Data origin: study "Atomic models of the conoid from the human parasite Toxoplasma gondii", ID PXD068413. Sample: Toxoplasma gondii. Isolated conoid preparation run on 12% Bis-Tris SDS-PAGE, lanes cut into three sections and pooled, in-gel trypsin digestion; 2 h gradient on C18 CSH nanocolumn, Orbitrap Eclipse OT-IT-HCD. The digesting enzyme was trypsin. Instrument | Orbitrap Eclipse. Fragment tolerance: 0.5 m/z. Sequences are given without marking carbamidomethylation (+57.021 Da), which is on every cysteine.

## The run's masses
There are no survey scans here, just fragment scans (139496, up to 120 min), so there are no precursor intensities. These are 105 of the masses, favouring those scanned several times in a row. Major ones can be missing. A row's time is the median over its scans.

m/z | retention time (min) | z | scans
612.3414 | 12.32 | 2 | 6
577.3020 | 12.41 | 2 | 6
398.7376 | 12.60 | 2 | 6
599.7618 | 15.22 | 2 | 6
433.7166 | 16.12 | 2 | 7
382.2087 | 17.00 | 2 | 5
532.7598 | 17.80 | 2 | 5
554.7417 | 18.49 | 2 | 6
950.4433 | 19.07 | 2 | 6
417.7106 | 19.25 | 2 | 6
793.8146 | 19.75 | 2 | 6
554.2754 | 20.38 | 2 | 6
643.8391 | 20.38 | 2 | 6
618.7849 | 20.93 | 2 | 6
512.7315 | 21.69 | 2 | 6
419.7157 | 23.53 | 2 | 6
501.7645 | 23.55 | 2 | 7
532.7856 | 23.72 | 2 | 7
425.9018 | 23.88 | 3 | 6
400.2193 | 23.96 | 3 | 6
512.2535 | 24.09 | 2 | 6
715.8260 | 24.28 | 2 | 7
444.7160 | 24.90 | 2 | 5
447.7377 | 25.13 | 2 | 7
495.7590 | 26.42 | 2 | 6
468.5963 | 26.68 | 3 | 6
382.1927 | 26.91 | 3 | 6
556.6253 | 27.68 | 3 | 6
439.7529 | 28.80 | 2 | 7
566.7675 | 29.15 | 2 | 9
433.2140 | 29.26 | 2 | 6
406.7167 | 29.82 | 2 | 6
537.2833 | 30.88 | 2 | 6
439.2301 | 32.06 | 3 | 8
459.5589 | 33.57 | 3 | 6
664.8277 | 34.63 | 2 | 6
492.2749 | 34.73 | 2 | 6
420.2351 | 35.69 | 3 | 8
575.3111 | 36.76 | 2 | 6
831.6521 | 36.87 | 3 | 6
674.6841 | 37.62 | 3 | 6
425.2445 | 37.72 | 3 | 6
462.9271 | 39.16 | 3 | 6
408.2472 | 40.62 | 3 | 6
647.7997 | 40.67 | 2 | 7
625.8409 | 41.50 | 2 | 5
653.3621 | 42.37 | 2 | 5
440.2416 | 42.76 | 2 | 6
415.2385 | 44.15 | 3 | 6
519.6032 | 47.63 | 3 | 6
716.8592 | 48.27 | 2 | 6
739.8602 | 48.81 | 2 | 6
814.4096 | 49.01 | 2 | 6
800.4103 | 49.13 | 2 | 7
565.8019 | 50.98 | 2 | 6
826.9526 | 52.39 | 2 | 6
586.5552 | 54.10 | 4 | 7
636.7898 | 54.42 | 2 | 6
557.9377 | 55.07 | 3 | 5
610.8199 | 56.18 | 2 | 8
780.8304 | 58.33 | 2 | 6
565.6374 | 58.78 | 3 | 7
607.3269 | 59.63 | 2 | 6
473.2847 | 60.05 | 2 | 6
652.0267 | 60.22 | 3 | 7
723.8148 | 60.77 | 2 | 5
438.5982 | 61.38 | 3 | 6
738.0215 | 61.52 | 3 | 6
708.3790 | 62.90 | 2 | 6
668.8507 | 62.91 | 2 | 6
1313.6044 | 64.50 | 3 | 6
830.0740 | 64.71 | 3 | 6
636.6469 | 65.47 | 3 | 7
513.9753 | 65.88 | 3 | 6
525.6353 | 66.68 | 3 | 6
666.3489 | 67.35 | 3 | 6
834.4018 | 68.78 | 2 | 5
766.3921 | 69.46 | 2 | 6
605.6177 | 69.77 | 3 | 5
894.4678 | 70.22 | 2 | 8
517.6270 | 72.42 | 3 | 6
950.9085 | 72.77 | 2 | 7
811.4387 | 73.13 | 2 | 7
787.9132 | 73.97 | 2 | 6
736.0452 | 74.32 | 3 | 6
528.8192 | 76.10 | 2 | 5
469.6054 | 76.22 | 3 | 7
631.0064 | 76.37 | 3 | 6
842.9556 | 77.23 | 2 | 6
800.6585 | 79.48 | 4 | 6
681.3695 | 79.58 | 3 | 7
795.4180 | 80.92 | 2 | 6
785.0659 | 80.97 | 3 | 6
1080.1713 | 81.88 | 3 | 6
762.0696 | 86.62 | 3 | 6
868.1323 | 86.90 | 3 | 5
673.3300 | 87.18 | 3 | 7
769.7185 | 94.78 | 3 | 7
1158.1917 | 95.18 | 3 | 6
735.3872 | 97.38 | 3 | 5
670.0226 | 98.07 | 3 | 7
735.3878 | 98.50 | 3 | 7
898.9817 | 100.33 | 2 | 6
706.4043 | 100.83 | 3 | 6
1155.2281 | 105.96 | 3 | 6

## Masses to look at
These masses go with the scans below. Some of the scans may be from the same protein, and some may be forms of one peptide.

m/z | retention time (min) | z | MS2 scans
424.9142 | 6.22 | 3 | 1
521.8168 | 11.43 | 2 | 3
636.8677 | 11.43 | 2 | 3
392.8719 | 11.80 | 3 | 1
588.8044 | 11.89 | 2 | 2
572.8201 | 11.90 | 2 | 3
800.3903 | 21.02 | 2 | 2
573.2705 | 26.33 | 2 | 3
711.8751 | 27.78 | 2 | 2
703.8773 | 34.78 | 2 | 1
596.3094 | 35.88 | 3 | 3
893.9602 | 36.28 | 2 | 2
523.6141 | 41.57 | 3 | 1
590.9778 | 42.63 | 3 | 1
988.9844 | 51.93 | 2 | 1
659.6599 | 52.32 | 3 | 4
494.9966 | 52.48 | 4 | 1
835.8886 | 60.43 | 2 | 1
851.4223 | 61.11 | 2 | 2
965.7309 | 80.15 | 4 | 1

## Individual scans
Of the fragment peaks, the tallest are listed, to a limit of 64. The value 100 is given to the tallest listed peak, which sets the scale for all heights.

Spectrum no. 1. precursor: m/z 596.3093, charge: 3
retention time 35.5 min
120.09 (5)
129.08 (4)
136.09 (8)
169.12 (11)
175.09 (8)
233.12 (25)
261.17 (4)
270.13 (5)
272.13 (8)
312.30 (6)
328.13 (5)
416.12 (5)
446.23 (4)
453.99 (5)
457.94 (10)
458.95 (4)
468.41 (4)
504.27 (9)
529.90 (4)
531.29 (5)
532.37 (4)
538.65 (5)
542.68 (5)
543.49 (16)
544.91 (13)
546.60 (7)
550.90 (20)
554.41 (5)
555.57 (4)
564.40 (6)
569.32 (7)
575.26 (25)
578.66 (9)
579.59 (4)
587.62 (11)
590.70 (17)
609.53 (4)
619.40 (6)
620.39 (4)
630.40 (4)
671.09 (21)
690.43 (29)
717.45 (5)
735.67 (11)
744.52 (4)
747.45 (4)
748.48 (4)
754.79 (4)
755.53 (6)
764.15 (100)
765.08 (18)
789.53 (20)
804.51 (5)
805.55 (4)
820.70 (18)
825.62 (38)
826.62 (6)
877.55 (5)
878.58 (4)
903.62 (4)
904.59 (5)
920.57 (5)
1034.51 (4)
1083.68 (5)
Explained peaks:
120.09,a(1)
175.09,y(1)
233.12,a(2)
261.17,b(2)
272.13,y(5)(2+)
446.23,y(4)
457.94,b(8)(2+)
543.49,y(5)
590.70,p-H2O(3+)
671.09,y(12)(2+)
735.67,y(13)(2+)
744.52,y(7)
764.15,y(14)(2+)
820.70,y(15)(2+)
1083.68,y(10)
Best hit: M[Oxidation]LGETRPLESNPGTLR, 99%

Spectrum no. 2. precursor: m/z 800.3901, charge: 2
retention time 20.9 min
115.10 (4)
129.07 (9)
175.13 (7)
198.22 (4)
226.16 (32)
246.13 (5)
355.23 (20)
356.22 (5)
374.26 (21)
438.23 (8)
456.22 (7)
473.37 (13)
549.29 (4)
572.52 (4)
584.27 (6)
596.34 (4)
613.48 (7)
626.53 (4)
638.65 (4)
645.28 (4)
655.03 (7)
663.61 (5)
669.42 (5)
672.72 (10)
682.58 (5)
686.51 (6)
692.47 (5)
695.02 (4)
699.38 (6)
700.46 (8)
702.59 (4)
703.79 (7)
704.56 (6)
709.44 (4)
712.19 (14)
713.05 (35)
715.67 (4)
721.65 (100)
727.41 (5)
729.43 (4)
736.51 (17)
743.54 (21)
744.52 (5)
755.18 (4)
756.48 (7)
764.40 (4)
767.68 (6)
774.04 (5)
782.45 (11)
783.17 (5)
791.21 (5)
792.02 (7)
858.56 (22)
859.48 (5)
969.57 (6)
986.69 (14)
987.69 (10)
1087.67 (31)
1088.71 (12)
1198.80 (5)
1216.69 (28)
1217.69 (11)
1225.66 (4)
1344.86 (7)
Explained peaks:
175.13,y(1)
246.13,y(2)
374.26,y(4)
473.37,y(5)
572.52,y(6)
596.34,b(6)-H2O
669.42,y(7)-NH3
686.51,y(7)
721.65,y(14)(2+)
743.54,y(8)
744.52,y(8) iso1
858.56,y(9)
859.48,y(9) iso1
969.57,y(10)-NH3
986.69,y(10)
987.69,y(10) iso1
1087.67,y(11)
1088.71,y(11) iso1
1216.69,y(12)
1217.69,y(12) iso1
1344.86,y(13)
Best hit: SAPQETQDGNVVGAAR, 99%

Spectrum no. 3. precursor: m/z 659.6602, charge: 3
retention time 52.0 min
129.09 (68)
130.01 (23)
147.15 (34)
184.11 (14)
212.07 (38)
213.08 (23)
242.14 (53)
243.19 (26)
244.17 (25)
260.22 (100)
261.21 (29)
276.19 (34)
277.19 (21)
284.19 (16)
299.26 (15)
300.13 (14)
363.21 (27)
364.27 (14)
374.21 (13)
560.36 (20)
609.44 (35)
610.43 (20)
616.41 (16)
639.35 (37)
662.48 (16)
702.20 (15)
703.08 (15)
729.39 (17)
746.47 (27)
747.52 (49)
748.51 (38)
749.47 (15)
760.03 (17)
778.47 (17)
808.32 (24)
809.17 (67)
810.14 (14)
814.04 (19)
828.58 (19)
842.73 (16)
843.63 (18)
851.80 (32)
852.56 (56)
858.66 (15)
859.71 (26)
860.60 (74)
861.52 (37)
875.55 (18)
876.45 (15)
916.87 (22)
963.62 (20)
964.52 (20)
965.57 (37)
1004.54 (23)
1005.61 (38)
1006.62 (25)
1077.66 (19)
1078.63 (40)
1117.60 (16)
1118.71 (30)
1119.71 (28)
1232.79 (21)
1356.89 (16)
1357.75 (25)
Explained peaks:
129.09,y(1)-H2O
147.15,y(1)
260.22,y(2)
276.19,b(2)
363.21,b(3)
609.44,y(5)
702.20,y(12)(2+)
729.39,b(7)-H2O or y(6)-NH3
746.47,y(6)
747.52,b(7)
808.32,y(14)(2+)
851.80,y(15)(2+)
859.71,b(15)(2+)
860.60,b(8)
861.52,b(8) iso1
875.55,y(7)
1004.54,y(8)
1117.60,y(9)
Best hit: M[Oxidation]KSPDATLLEEHYADLK, 99%

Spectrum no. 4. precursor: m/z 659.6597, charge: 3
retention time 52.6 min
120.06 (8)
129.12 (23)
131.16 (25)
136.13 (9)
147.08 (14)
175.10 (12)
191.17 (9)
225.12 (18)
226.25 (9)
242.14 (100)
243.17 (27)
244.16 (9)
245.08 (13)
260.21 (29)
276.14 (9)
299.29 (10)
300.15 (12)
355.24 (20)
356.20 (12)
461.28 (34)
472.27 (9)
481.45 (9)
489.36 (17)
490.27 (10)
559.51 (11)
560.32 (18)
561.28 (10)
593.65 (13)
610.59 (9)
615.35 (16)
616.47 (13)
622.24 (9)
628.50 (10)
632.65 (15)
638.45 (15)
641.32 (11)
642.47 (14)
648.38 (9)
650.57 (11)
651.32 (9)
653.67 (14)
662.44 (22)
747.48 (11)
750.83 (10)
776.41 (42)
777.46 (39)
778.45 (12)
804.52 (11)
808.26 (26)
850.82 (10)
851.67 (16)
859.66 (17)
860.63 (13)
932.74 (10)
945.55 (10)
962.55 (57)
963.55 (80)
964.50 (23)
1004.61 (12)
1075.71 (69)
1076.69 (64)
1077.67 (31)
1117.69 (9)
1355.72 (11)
Same precursor as scan 3. Recurring here: that scan's b(7), b(15)(2+), y(1), y(2), y(8), y(9), y(14)(2+) and y(15)(2+).
Explained peaks:
120.06,a(1)
129.12,y(1)-H2O
136.13,Imm-Y
147.08,y(1)
242.14,y(2)-H2O
260.21,y(2)
276.14,b(2)
559.51,y(9)(2+)
653.67,p-H2O(3+)
747.48,b(7)
808.26,y(14)(2+)
851.67,y(15)(2+)
859.66,b(15)(2+)
1004.61,y(8)
1117.69,y(9)
Best hit: M[Oxidation]KSPDATLLEEHYADLK, 99%

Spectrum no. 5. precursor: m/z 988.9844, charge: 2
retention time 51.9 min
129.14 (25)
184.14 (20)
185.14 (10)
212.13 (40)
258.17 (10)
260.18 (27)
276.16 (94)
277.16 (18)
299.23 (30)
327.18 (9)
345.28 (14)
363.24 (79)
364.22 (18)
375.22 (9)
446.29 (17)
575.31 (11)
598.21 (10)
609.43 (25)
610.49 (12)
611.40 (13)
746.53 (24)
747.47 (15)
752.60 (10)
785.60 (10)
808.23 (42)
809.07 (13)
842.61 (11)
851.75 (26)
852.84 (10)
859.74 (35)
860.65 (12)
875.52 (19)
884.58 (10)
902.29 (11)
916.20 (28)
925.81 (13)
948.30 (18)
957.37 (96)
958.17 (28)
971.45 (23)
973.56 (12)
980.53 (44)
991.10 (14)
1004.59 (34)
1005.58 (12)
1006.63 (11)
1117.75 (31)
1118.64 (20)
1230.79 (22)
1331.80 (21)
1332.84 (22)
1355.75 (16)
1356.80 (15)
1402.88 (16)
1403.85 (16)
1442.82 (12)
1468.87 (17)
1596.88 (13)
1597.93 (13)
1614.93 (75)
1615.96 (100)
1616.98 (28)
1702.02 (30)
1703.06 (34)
The same neutral mass as scan 4, at another charge. The peaks in common include that scan's b(2), b(7), b(15)(2+), y(2), y(8), y(9), y(14)(2+) and y(15)(2+).
Explained peaks:
129.14,y(1)-H2O
258.17,b(2)-H2O
260.18,y(2)
276.16,b(2)
345.28,b(3)-H2O
363.24,b(3)
364.22,b(3) iso1
375.22,y(3)
446.29,y(4)
575.31,b(5)
609.43,y(5)
610.49,y(5) iso1
746.53,y(6)
747.47,b(7)
808.23,y(14)(2+)
842.61,b(8)-H2O or y(15)-H2O(2+)
851.75,y(15)(2+)
859.74,b(15)(2+)
875.52,y(7)
973.56,b(9)
1004.59,y(8)
1005.58,y(8) iso1
1117.75,y(9)
1118.64,y(9) iso1
1230.79,y(10)
1331.80,y(11)
1332.84,y(11) iso1
1402.88,y(12)
1403.85,y(12) iso1
1596.88,y(14)-H2O
1614.93,y(14)
1702.02,y(15)
1703.06,y(15) iso1
Best hit: M[Oxidation]KSPDATLLEEHYADLK, 99%

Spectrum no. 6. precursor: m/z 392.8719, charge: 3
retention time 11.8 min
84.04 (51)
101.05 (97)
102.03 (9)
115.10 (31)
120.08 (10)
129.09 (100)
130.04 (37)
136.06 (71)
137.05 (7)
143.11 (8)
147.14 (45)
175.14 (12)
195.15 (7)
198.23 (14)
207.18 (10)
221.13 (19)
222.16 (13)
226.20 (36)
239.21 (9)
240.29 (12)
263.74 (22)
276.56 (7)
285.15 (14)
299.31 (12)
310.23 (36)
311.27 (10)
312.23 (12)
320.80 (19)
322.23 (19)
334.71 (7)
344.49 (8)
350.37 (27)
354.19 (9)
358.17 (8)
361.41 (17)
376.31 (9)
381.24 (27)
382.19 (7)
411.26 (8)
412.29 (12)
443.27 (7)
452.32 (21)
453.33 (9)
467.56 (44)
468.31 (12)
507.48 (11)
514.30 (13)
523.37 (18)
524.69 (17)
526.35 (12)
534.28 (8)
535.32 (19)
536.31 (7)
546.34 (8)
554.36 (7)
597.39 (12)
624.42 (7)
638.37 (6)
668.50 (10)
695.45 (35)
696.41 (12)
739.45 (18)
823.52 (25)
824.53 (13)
Explained peaks:
101.05,a(2)
129.09,b(2)
136.06,Imm-Y
147.14,y(1)
198.23,a(3)
226.20,b(3)
310.23,y(2)
354.19,b(4)
381.24,y(3)
382.19,y(3) iso1
412.29,y(8)(2+)
452.32,y(4)
453.33,y(4) iso1
523.37,y(5)
524.69,y(10)(2+)
638.37,y(6)
695.45,y(7)
696.41,y(7) iso1
823.52,y(8)
824.53,y(8) iso1
Best hit: GAPQKGDAAAYK, 99%

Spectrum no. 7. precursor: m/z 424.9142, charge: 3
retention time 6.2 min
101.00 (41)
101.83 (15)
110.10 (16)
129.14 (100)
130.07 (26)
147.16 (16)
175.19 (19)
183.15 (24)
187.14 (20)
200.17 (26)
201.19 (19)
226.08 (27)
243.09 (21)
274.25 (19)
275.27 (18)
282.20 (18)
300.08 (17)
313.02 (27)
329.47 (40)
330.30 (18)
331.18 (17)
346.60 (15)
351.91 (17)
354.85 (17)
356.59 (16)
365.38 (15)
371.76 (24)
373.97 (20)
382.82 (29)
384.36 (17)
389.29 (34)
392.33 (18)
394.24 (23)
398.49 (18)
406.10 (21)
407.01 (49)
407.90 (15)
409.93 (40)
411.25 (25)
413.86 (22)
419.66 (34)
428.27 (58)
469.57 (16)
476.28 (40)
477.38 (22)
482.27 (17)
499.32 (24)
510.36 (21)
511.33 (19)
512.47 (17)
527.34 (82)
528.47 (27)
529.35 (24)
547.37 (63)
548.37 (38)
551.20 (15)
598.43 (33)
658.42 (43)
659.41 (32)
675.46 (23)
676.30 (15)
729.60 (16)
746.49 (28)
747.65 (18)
Explained peaks:
101.00,a(1) or b(2)(2+)
129.14,y(1)-H2O
147.16,y(1)
183.15,b(2)-NH3
200.17,b(2)
274.25,y(5)(2+)
275.27,y(2)
282.20,b(3)-NH3
373.97,y(7)(2+)
389.29,y(3)
411.25,b(4)-NH3
428.27,b(4)
476.28,y(4)
510.36,b(5)-NH3
527.34,b(5)
528.47,b(5) iso1
547.37,y(5)
598.43,b(6)
675.46,y(6)
746.49,y(7)
Best hit: KAVEVAQASNKK, 99%

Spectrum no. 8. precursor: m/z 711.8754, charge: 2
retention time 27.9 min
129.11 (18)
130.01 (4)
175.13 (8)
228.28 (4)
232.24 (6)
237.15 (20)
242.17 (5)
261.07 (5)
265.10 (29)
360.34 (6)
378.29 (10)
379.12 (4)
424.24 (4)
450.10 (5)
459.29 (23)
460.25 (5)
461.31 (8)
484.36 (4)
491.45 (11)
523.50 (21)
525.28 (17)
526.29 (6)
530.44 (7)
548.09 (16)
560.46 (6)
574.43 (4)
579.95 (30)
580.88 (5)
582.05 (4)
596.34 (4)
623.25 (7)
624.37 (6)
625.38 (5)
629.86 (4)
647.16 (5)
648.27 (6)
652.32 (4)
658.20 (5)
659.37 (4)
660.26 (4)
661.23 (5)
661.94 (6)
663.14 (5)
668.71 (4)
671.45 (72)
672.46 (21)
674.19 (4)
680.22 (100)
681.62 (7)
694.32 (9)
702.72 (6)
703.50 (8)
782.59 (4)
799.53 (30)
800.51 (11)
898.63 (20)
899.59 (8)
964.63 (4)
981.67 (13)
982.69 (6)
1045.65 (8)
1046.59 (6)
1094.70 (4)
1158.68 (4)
Explained peaks:
175.13,y(1)
237.15,a(2)
265.10,b(2)
360.34,b(3)-H2O
378.29,b(3)
459.29,y(4)
460.25,y(4) iso1
523.50,y(9)(2+)
525.28,b(4)
526.29,b(4) iso1
574.43,y(5)
579.95,y(10)(2+)
596.34,a(5)
624.37,b(5)
671.45,y(6)
672.46,y(6) iso1
782.59,y(7)-NH3
799.53,y(7)
800.51,y(7) iso1
898.63,y(8)
899.59,y(8) iso1
964.63,b(8)
1045.65,y(9)
1046.59,y(9) iso1
1158.68,y(10)
Best hit: TYIM[Oxidation]VKPDGVQR, 99%

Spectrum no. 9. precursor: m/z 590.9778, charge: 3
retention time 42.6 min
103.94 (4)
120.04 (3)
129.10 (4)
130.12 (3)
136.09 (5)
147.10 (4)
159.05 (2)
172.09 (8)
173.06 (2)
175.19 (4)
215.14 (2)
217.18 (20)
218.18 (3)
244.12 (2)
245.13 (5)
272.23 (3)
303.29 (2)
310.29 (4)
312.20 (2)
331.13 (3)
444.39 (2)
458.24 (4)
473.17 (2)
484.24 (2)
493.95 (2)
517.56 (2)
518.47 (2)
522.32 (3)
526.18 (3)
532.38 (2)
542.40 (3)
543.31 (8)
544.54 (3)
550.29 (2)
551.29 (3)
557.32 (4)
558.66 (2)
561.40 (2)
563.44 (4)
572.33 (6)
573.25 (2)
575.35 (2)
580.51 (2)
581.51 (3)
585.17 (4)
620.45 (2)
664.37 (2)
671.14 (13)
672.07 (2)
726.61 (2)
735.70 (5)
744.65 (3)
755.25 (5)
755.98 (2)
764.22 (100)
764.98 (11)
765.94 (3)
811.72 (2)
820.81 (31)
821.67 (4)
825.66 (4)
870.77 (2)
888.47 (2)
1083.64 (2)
Compared with scan 1, this peptide measures about 15.99 Da lighter. Recurring here: that scan's y(1), y(5), y(10), y(12)(2+), y(14)(2+) and y(15)(2+). Moved by the same mass: scan 1's b(2) to 245.13.
Explained peaks:
175.19,y(1)
217.18,a(2)
245.13,b(2)
493.95,y(9)(2+)
542.40,y(10)(2+)
543.31,y(5)
671.14,y(12)(2+)
764.22,y(14)(2+)
820.81,y(15)(2+)
1083.64,y(10)
Best hit: MLGETRPLESNPGTLR, 99%

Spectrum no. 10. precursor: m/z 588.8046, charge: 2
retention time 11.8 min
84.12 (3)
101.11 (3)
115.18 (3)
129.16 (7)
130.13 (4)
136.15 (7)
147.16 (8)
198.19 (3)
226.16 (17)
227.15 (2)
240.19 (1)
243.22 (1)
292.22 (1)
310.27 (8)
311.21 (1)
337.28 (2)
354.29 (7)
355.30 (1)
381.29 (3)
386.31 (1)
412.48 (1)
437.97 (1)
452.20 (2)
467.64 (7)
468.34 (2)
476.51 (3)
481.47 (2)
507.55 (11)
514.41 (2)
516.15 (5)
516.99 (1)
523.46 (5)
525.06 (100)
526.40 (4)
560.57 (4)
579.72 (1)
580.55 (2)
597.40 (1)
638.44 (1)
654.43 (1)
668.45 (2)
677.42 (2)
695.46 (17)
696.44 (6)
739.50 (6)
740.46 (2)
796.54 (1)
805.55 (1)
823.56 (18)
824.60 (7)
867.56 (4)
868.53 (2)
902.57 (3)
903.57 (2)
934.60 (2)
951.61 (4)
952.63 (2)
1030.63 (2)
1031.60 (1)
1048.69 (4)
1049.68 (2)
The same neutral mass as scan 6, at another charge and at about the same time. The peaks in common include scan 6's b(4), y(1), y(2), y(3), y(5), y(7), y(8) and y(10)(2+).
Explained peaks:
101.11,a(2)
129.16,b(2)
136.15,Imm-Y
147.16,y(1)
198.19,a(3)
226.16,b(3)
310.27,y(2)
354.29,b(4)
355.30,b(4) iso1
381.29,y(3)
476.51,y(9)(2+)
523.46,y(5)
525.06,y(10)(2+)
560.57,y(11)(2+)
654.43,b(7)
695.46,y(7)
696.44,y(7) iso1
796.54,b(9)
823.56,y(8)
824.60,y(8) iso1
867.56,b(10)
868.53,b(10) iso1
934.60,y(9)-NH3
951.61,y(9)
952.63,y(9) iso1
1048.69,y(10)
1049.68,y(10) iso1
Best hit: GAPQKGDAAAYK, 99%

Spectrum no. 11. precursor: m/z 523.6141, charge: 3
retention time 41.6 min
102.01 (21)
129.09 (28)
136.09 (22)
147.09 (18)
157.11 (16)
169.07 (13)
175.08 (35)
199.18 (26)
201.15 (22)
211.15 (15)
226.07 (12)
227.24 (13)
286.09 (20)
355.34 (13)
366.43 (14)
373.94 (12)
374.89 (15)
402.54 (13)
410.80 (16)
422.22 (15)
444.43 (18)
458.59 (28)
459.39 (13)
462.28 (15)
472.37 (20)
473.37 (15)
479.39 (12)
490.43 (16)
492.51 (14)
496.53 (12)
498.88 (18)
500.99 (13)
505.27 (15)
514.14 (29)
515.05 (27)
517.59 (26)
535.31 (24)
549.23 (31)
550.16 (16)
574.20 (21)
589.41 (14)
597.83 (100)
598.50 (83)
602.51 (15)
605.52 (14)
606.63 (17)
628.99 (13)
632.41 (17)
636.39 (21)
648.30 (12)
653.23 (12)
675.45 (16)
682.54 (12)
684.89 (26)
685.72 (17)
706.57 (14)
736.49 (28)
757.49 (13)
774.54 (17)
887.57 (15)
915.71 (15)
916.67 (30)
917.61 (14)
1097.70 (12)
Explained peaks: -
Best hit: unidentified

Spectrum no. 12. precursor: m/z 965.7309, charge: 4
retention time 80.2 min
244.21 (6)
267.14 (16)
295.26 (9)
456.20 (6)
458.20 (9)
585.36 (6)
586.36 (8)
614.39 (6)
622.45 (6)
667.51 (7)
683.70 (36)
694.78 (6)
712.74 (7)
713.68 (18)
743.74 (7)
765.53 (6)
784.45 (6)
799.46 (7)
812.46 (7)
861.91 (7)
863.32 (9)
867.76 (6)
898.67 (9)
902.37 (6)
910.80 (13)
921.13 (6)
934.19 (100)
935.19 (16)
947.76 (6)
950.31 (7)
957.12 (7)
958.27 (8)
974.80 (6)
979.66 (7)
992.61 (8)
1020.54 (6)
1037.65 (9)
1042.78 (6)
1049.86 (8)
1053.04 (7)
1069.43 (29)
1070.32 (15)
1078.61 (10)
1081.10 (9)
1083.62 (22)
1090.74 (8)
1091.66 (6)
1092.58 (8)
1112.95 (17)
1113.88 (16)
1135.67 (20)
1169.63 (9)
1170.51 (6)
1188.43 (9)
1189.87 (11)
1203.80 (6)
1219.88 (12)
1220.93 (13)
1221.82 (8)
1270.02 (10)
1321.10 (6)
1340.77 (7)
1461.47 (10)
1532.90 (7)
Explained peaks:
244.21,y(2)
267.14,a(2)
295.26,b(2)
458.20,b(3)
586.36,a(5)
614.39,b(5)
812.46,b(7)
898.67,y(16)(2+)
1037.65,b(9)
1069.43,y(19)(2+)
1081.10,b(21)-H2O(2+)
1090.74,y(9)
1091.66,y(9) iso1
1112.95,y(20)(2+)
1203.80,y(10)
1219.88,y(22)(2+)
1340.77,y(11)
Best hit: M[Oxidation]FYGVVVKPGQTVTLSPEDGGEVLHLSQVCM[Oxidation]PQPK, 90%

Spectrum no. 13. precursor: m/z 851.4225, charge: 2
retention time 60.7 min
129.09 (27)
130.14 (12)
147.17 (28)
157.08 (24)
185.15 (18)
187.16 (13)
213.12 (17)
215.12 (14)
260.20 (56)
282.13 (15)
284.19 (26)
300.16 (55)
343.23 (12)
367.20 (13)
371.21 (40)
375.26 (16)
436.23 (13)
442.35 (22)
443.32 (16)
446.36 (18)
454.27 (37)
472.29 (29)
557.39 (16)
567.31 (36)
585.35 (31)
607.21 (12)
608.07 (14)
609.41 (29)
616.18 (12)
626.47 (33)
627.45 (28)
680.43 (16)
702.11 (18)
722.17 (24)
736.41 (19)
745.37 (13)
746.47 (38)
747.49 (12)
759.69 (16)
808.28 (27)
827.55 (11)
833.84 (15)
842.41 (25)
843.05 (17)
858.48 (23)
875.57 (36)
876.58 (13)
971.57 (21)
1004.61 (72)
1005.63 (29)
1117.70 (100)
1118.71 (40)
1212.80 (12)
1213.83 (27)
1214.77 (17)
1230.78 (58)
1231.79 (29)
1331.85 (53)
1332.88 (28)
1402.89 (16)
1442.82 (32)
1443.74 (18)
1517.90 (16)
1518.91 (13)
Compared with scan 5, the neutral mass is about 275.12 Da lighter. Recurring here: that scan's y(6), y(7), y(8), y(9), y(10), y(11), y(12) and y(14)(2+). Moved by the same mass: scan 5's b(5) to 300.16 (b(3) here), b(7) to 472.29 (b(5) here).
Explained peaks:
129.09,y(1)-H2O
147.17,y(1)
157.08,a(2)
185.15,b(2)
260.20,y(2)
282.13,b(3)-H2O
300.16,b(3)
343.23,a(4)
371.21,b(4)
375.26,y(3)
446.36,y(4)
454.27,b(5)-H2O
472.29,b(5)
557.39,a(6)
567.31,b(6)-H2O
585.35,b(6)
609.41,y(5)
616.18,y(10)(2+)
680.43,b(7)-H2O
702.11,y(12)(2+)
746.47,y(6)
747.49,y(6) iso1
759.69,y(13)(2+)
808.28,y(14)(2+)
827.55,b(8)
842.41,p-H2O(2+)
858.48,y(7)-NH3
875.57,y(7)
876.58,y(7) iso1
1004.61,y(8)
1005.63,y(8) iso1
1117.70,y(9)
1118.71,y(9) iso1
1230.78,y(10)
1231.79,y(10) iso1
1331.85,y(11)
1332.88,y(11) iso1
1402.89,y(12)
1442.82,b(13)
1443.74,b(13) iso1
1517.90,y(13)
1518.91,y(13) iso1
Best hit: SPDATLLEEHYADLK, 99%

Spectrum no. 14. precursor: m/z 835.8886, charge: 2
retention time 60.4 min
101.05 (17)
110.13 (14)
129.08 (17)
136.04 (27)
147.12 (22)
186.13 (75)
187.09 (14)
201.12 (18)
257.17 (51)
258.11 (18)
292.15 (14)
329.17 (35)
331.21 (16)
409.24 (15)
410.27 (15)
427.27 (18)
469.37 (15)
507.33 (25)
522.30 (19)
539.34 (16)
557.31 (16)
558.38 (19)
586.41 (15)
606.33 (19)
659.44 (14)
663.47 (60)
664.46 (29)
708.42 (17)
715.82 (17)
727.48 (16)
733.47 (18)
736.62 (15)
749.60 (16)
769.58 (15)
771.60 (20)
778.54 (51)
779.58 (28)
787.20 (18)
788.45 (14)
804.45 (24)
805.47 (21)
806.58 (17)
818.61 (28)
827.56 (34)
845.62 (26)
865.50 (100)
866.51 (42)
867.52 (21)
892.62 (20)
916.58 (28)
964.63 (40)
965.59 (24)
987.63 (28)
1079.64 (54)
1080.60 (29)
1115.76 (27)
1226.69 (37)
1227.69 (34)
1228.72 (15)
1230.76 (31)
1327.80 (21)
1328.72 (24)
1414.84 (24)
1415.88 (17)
Explained peaks:
147.12,y(1)
186.13,b(2)
257.17,b(3)
427.27,b(5)-H2O
507.33,y(4)
606.33,y(5)
663.47,y(6)
778.54,y(7)
779.58,y(7) iso1
865.50,y(8)
866.51,y(8) iso1
964.63,y(9)
965.59,y(9) iso1
1079.64,y(10)
1080.60,y(10) iso1
1226.69,y(11)
1227.69,y(11) iso1
1327.80,y(12)
1414.84,y(13)
1415.88,y(13) iso1
Best hit: ANASTFDVSN[Deamidated]GVCSLK, 98%

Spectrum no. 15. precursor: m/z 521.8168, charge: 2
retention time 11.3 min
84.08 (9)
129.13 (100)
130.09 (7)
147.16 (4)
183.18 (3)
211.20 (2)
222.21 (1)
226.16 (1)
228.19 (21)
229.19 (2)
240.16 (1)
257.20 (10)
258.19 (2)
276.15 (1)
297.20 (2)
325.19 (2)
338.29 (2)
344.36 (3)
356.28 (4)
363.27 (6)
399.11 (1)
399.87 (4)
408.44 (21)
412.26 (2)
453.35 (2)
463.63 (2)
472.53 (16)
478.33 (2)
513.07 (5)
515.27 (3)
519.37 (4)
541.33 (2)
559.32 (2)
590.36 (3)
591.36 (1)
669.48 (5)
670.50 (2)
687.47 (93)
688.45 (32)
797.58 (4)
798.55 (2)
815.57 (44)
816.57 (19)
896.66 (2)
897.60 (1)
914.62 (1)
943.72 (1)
Explained peaks:
129.13,y(1)-H2O
147.16,y(1)
211.20,b(2)-NH3
228.19,b(2)
338.29,b(3)-H2O
344.36,y(7)(2+)
356.28,b(3)
363.27,y(3)
408.44,y(8)(2+)
453.35,b(4)
472.53,y(9)(2+)
513.07,p-H2O(2+)
519.37,y(5)
590.36,y(6)
591.36,y(6) iso1
669.48,y(7)-H2O
670.50,y(7)-H2O iso1
687.47,y(7)
688.45,y(7) iso1
797.58,y(8)-H2O
815.57,y(8)
816.57,y(8) iso1
896.66,b(9)
897.60,b(9) iso1
Best hit: VKKPAGVSEK, 99%

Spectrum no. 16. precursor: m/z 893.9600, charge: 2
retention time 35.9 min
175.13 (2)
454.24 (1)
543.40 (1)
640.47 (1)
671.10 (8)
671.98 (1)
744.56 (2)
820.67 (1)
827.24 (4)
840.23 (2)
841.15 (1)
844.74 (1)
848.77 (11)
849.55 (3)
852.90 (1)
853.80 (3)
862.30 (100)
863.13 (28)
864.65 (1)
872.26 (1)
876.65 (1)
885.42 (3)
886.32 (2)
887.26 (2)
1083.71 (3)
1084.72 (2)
Same neutral mass as scan 1, in a different charge state and at about the same time. The peaks in common include that scan's y(1), y(5), y(7), y(10) and y(12)(2+).
Explained peaks:
175.13,y(1)
543.40,y(5)
671.10,y(12)(2+)
744.56,y(7)
1083.71,y(10)
1084.72,y(10) iso1
Best hit: M[Oxidation]LGETRPLESNPGTLR, 90%

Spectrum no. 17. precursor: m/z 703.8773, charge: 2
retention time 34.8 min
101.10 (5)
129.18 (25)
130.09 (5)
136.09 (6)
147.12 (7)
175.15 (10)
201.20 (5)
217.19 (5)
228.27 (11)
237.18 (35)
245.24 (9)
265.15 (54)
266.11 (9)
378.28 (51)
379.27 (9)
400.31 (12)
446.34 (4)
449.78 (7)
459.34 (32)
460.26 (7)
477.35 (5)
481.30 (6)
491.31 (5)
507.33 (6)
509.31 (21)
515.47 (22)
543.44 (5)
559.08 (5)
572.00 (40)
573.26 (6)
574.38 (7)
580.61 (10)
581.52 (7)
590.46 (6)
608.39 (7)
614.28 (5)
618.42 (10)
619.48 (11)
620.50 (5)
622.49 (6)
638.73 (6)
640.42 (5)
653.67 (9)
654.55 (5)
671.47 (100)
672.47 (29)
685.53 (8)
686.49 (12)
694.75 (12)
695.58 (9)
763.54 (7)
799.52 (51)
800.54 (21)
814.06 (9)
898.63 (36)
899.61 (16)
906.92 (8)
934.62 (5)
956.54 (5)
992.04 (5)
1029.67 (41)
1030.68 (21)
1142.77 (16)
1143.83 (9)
Relative to scan 8, the neutral mass is about 16.00 Da lighter. The peaks in common include scan 8's b(2), b(3), y(1), y(4), y(5), y(6), y(7) and y(8). Shifted by that mass, divided by the ion's charge: that scan's b(4) to 509.31, b(5) to 608.39, y(9) to 1029.67, y(9)(2+) to 515.47, y(10) to 1142.77.
Explained peaks:
136.09,Imm-Y
175.15,y(1)
237.18,a(2)
265.15,b(2)
378.28,b(3)
379.27,b(3) iso1
400.31,y(7)(2+)
449.78,y(8)(2+)
459.34,y(4)
460.26,y(4) iso1
481.30,a(4)
491.31,b(4)-H2O
509.31,b(4)
515.47,y(9)(2+)
572.00,y(10)(2+)
574.38,y(5)
590.46,b(5)-H2O
608.39,b(5)
653.67,y(11)(2+)
671.47,y(6)
672.47,y(6) iso1
694.75,p-H2O(2+)
799.52,y(7)
800.54,y(7) iso1
898.63,y(8)
899.61,y(8) iso1
1029.67,y(9)
1030.68,y(9) iso1
1142.77,y(10)
1143.83,y(10) iso1
Best hit: TYIMVKPDGVQR, 99%

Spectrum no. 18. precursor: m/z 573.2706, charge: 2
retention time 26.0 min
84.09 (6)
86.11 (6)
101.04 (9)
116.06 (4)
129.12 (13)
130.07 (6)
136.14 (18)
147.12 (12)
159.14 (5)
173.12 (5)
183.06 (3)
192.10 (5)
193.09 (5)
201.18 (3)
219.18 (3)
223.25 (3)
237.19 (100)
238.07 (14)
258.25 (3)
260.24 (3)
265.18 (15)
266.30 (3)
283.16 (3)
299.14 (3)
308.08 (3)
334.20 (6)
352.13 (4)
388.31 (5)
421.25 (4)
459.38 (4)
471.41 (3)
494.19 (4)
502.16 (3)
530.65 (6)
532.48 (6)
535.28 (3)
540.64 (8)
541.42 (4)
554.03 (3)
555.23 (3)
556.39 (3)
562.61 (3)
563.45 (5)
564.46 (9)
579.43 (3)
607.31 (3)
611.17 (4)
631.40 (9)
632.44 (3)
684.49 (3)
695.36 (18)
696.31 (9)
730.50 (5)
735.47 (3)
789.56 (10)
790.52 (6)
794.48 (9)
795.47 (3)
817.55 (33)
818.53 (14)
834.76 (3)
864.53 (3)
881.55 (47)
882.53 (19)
Explained peaks:
86.11,Imm-L/I
129.12,y(1)-H2O
136.14,Imm-Y
147.12,y(1)
237.19,a(2)
258.25,y(2)-NH3
265.18,b(2)
334.20,b(3)-H2O
352.13,b(3)
388.31,y(3)
535.28,y(4)
564.46,p-H2O(2+)
695.36,y(5)
696.31,y(5) iso1
794.48,y(6)
795.47,y(6) iso1
864.53,y(7)-NH3
881.55,y(7)
882.53,y(7) iso1
Best hit: TYSVCM[Oxidation]LQK, 99%

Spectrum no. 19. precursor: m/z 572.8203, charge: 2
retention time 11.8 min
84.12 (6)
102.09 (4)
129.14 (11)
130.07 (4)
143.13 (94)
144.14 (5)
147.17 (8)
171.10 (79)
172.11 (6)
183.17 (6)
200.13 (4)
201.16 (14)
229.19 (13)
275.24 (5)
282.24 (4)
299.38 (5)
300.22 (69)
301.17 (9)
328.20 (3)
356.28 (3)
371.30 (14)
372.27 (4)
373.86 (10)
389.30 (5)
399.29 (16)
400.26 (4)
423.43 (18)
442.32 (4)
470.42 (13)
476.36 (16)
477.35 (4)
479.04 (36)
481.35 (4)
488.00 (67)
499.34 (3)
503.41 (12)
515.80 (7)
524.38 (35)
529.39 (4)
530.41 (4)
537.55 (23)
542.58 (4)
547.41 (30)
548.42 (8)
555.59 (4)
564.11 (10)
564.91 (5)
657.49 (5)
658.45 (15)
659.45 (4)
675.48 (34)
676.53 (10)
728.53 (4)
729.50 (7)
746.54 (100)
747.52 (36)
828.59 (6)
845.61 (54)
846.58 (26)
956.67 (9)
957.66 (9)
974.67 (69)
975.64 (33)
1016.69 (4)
Relative to scan 7, the neutral mass is about 128.09 Da lighter. Shared peaks include that scan's y(1), y(2), y(3), y(4), y(5), y(6), y(7) and y(7)(2+). Shifted by that mass: that scan's b(4) to 300.22 (b(3) here), b(5) to 399.29 (b(4) here), b(6) to 470.42 (b(5) here).
Explained peaks:
129.14,y(1)-H2O
143.13,a(2)
147.17,y(1)
171.10,b(2)
275.24,y(2)
282.24,b(3)-H2O
300.22,b(3)
371.30,a(4) or y(3)-H2O
373.86,y(7)(2+)
389.30,y(3)
399.29,b(4)
400.26,b(4) iso1
423.43,y(8)(2+)
442.32,a(5)
470.42,b(5)
476.36,y(4)
477.35,y(4) iso1
479.04,y(9)-H2O(2+)
488.00,y(9)(2+)
529.39,y(5)-H2O
537.55,y(10)(2+)
547.41,y(5)
548.42,y(5) iso1
564.11,p-H2O(2+)
657.49,y(6)-H2O
658.45,y(6)-NH3
659.45,y(6)-NH3 iso1
675.48,y(6)
676.53,y(6) iso1
729.50,y(7)-NH3
746.54,y(7)
747.52,y(7) iso1
828.59,y(8)-NH3
845.61,y(8)
846.58,y(8) iso1
956.67,y(9)-H2O
957.66,y(9)-NH3
974.67,y(9)
975.64,y(9) iso1
Best hit: AVEVAQASNKK, 99%

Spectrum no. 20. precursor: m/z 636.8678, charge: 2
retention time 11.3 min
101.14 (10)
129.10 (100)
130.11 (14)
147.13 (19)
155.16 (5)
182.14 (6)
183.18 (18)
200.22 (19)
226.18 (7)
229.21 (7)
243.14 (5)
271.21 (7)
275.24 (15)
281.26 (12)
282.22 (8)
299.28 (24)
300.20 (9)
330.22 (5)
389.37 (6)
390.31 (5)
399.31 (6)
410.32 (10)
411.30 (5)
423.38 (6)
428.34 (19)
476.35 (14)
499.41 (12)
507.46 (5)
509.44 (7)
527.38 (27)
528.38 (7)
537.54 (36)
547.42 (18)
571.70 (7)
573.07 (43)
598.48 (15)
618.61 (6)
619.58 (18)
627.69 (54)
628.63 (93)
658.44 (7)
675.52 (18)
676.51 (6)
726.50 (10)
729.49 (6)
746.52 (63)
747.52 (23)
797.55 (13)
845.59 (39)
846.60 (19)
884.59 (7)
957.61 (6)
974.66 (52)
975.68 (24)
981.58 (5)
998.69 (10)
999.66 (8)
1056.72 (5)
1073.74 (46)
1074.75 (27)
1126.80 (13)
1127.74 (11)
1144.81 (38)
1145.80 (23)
Same neutral mass as scan 7, in a different charge state, but 5 min later. Recurring here: scan 7's b(6), y(1), y(2), y(3), y(4), y(5), y(6) and y(7).
Explained peaks:
101.14,a(1)
129.10,y(1)-H2O
147.13,y(1)
182.14,b(2)-H2O
183.18,b(2)-NH3
200.22,b(2)
271.21,a(3)
275.24,y(2)
281.26,b(3)-H2O
299.28,b(3)
389.37,y(3)
399.31,b(8)(2+)
410.32,b(4)-H2O
423.38,y(8)(2+)
428.34,b(4)
476.35,y(4)
499.41,a(5)
509.44,b(5)-H2O
527.38,b(5)
528.38,b(5) iso1
537.54,y(10)(2+)
547.42,y(5)
573.07,y(11)(2+)
598.48,b(6)
627.69,p-H2O(2+)
658.44,y(6)-NH3
675.52,y(6)
676.51,y(6) iso1
726.50,b(7)
729.49,y(7)-NH3
746.52,y(7)
747.52,y(7) iso1
797.55,b(8)
845.59,y(8)
846.60,y(8) iso1
884.59,b(9)
957.61,y(9)-NH3
974.66,y(9)
975.68,y(9) iso1
981.58,b(10)-NH3
998.69,b(10)
999.66,b(10) iso1
1056.72,y(10)-NH3
1073.74,y(10)
1074.75,y(10) iso1
1126.80,b(11)
1144.81,y(11)
1145.80,y(11) iso1
Best hit: KAVEVAQASNKK, 99%

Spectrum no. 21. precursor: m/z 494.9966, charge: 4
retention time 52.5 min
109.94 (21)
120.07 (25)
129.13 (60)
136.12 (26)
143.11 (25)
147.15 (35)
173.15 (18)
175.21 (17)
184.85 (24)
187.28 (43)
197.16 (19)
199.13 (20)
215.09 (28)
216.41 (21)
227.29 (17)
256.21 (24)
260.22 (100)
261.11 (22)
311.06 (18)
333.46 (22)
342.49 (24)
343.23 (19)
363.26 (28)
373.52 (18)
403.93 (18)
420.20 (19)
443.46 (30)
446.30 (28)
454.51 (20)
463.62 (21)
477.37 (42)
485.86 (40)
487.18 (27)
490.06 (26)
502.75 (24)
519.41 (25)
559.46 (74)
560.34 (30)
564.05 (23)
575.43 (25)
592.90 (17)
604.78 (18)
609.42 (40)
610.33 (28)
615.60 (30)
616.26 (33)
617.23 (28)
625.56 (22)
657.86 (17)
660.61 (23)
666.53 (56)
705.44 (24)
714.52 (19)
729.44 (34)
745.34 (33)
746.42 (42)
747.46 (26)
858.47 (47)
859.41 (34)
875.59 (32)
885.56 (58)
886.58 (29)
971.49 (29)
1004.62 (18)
Same neutral mass as scan 4, at another charge and at about the same time. The peaks in common include scan 4's y(1), y(2), y(8) and y(9)(2+).
Explained peaks:
120.07,a(1)
129.13,y(1)-H2O
136.12,Imm-Y
147.15,y(1)
260.22,y(2)
363.26,b(3)
446.30,y(4)
487.18,b(9)(2+)
502.75,y(8)(2+)
559.46,y(9)(2+)
609.42,y(5)
616.26,b(11)(2+) or y(10)(2+)
666.53,y(11)(2+)
746.42,y(6)
858.47,y(7)-NH3
875.59,y(7)
1004.62,y(8)
Best hit: M[Oxidation]KSPDATLLEEHYADLK, 99%

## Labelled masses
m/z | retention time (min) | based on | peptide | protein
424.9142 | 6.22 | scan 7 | KAVEVAQASNKK | Nuclear factor NF3 (A0A125YQM3)
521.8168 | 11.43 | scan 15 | VKKPAGVSEK | Nuclear factor NF3 (A0A125YQM3)
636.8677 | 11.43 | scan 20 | KAVEVAQASNKK | Nuclear factor NF3 (A0A125YQM3)
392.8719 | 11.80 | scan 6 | GAPQKGDAAAYK | Nuclear factor NF3 (A0A125YQM3)
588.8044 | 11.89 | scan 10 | GAPQKGDAAAYK | Nuclear factor NF3 (A0A125YQM3)
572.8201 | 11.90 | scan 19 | AVEVAQASNKK | Nuclear factor NF3 (A0A125YQM3)
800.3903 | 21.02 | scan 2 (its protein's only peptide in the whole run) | SAPQETQDGNVVGAAR | Nucleolar 12, 25 kDa protein (A0A125YYC6) (rests on one peptide)
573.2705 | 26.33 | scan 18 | TYSVCM[Oxidation]LQK | Nuclear factor NF3 (A0A125YQM3)
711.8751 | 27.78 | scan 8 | TYIM[Oxidation]VKPDGVQR | Nucleoside diphosphate kinase (A0A125YXT9)
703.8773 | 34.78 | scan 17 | TYIMVKPDGVQR | Nucleoside diphosphate kinase (A0A125YXT9)
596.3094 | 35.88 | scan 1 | M[Oxidation]LGETRPLESNPGTLR | Nucleoside diphosphate kinase (A0A125YXT9)
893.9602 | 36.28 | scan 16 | M[Oxidation]LGETRPLESNPGTLR | Nucleoside diphosphate kinase (A0A125YXT9)
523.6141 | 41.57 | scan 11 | not assigned | -
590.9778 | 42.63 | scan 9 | MLGETRPLESNPGTLR | Nucleoside diphosphate kinase (A0A125YXT9)
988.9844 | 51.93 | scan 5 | M[Oxidation]KSPDATLLEEHYADLK | Nucleoside diphosphate kinase (A0A125YXT9)
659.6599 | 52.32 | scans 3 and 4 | M[Oxidation]KSPDATLLEEHYADLK | Nucleoside diphosphate kinase (A0A125YXT9)
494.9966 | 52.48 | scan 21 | M[Oxidation]KSPDATLLEEHYADLK | Nucleoside diphosphate kinase (A0A125YXT9)
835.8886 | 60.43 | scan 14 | ANASTFDVSN[Deamidated]GVCSLK | Nuclear factor NF3 (A0A125YQM3)
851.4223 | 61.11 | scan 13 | SPDATLLEEHYADLK | Nucleoside diphosphate kinase (A0A125YXT9)
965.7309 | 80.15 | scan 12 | M[Oxidation]FYGVVVKPGQTVTLSPEDGGEVLHLSQVCM[Oxidation]PQPK | Nuclear factor NF3 (A0A125YQM3)

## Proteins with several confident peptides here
- Scans 1, 3, 4, 5, 8, 9, 13, 16, 17 and 21: 4 peptides of Nucleoside diphosphate kinase (TGME49_295350, A0A125YXT9). These scans cover residues 9-20, 42-58 and 92-107 of its 155 residues.
- Scans 6, 7, 10, 12, 14, 15, 18, 19 and 20: 7 peptides of Nuclear factor NF3 (TGME49_260440, A0A125YQM3). These scans cover residues 1-35, 50-58, 226-237, 247-258, 280-289 and 296-311 of its 311 residues.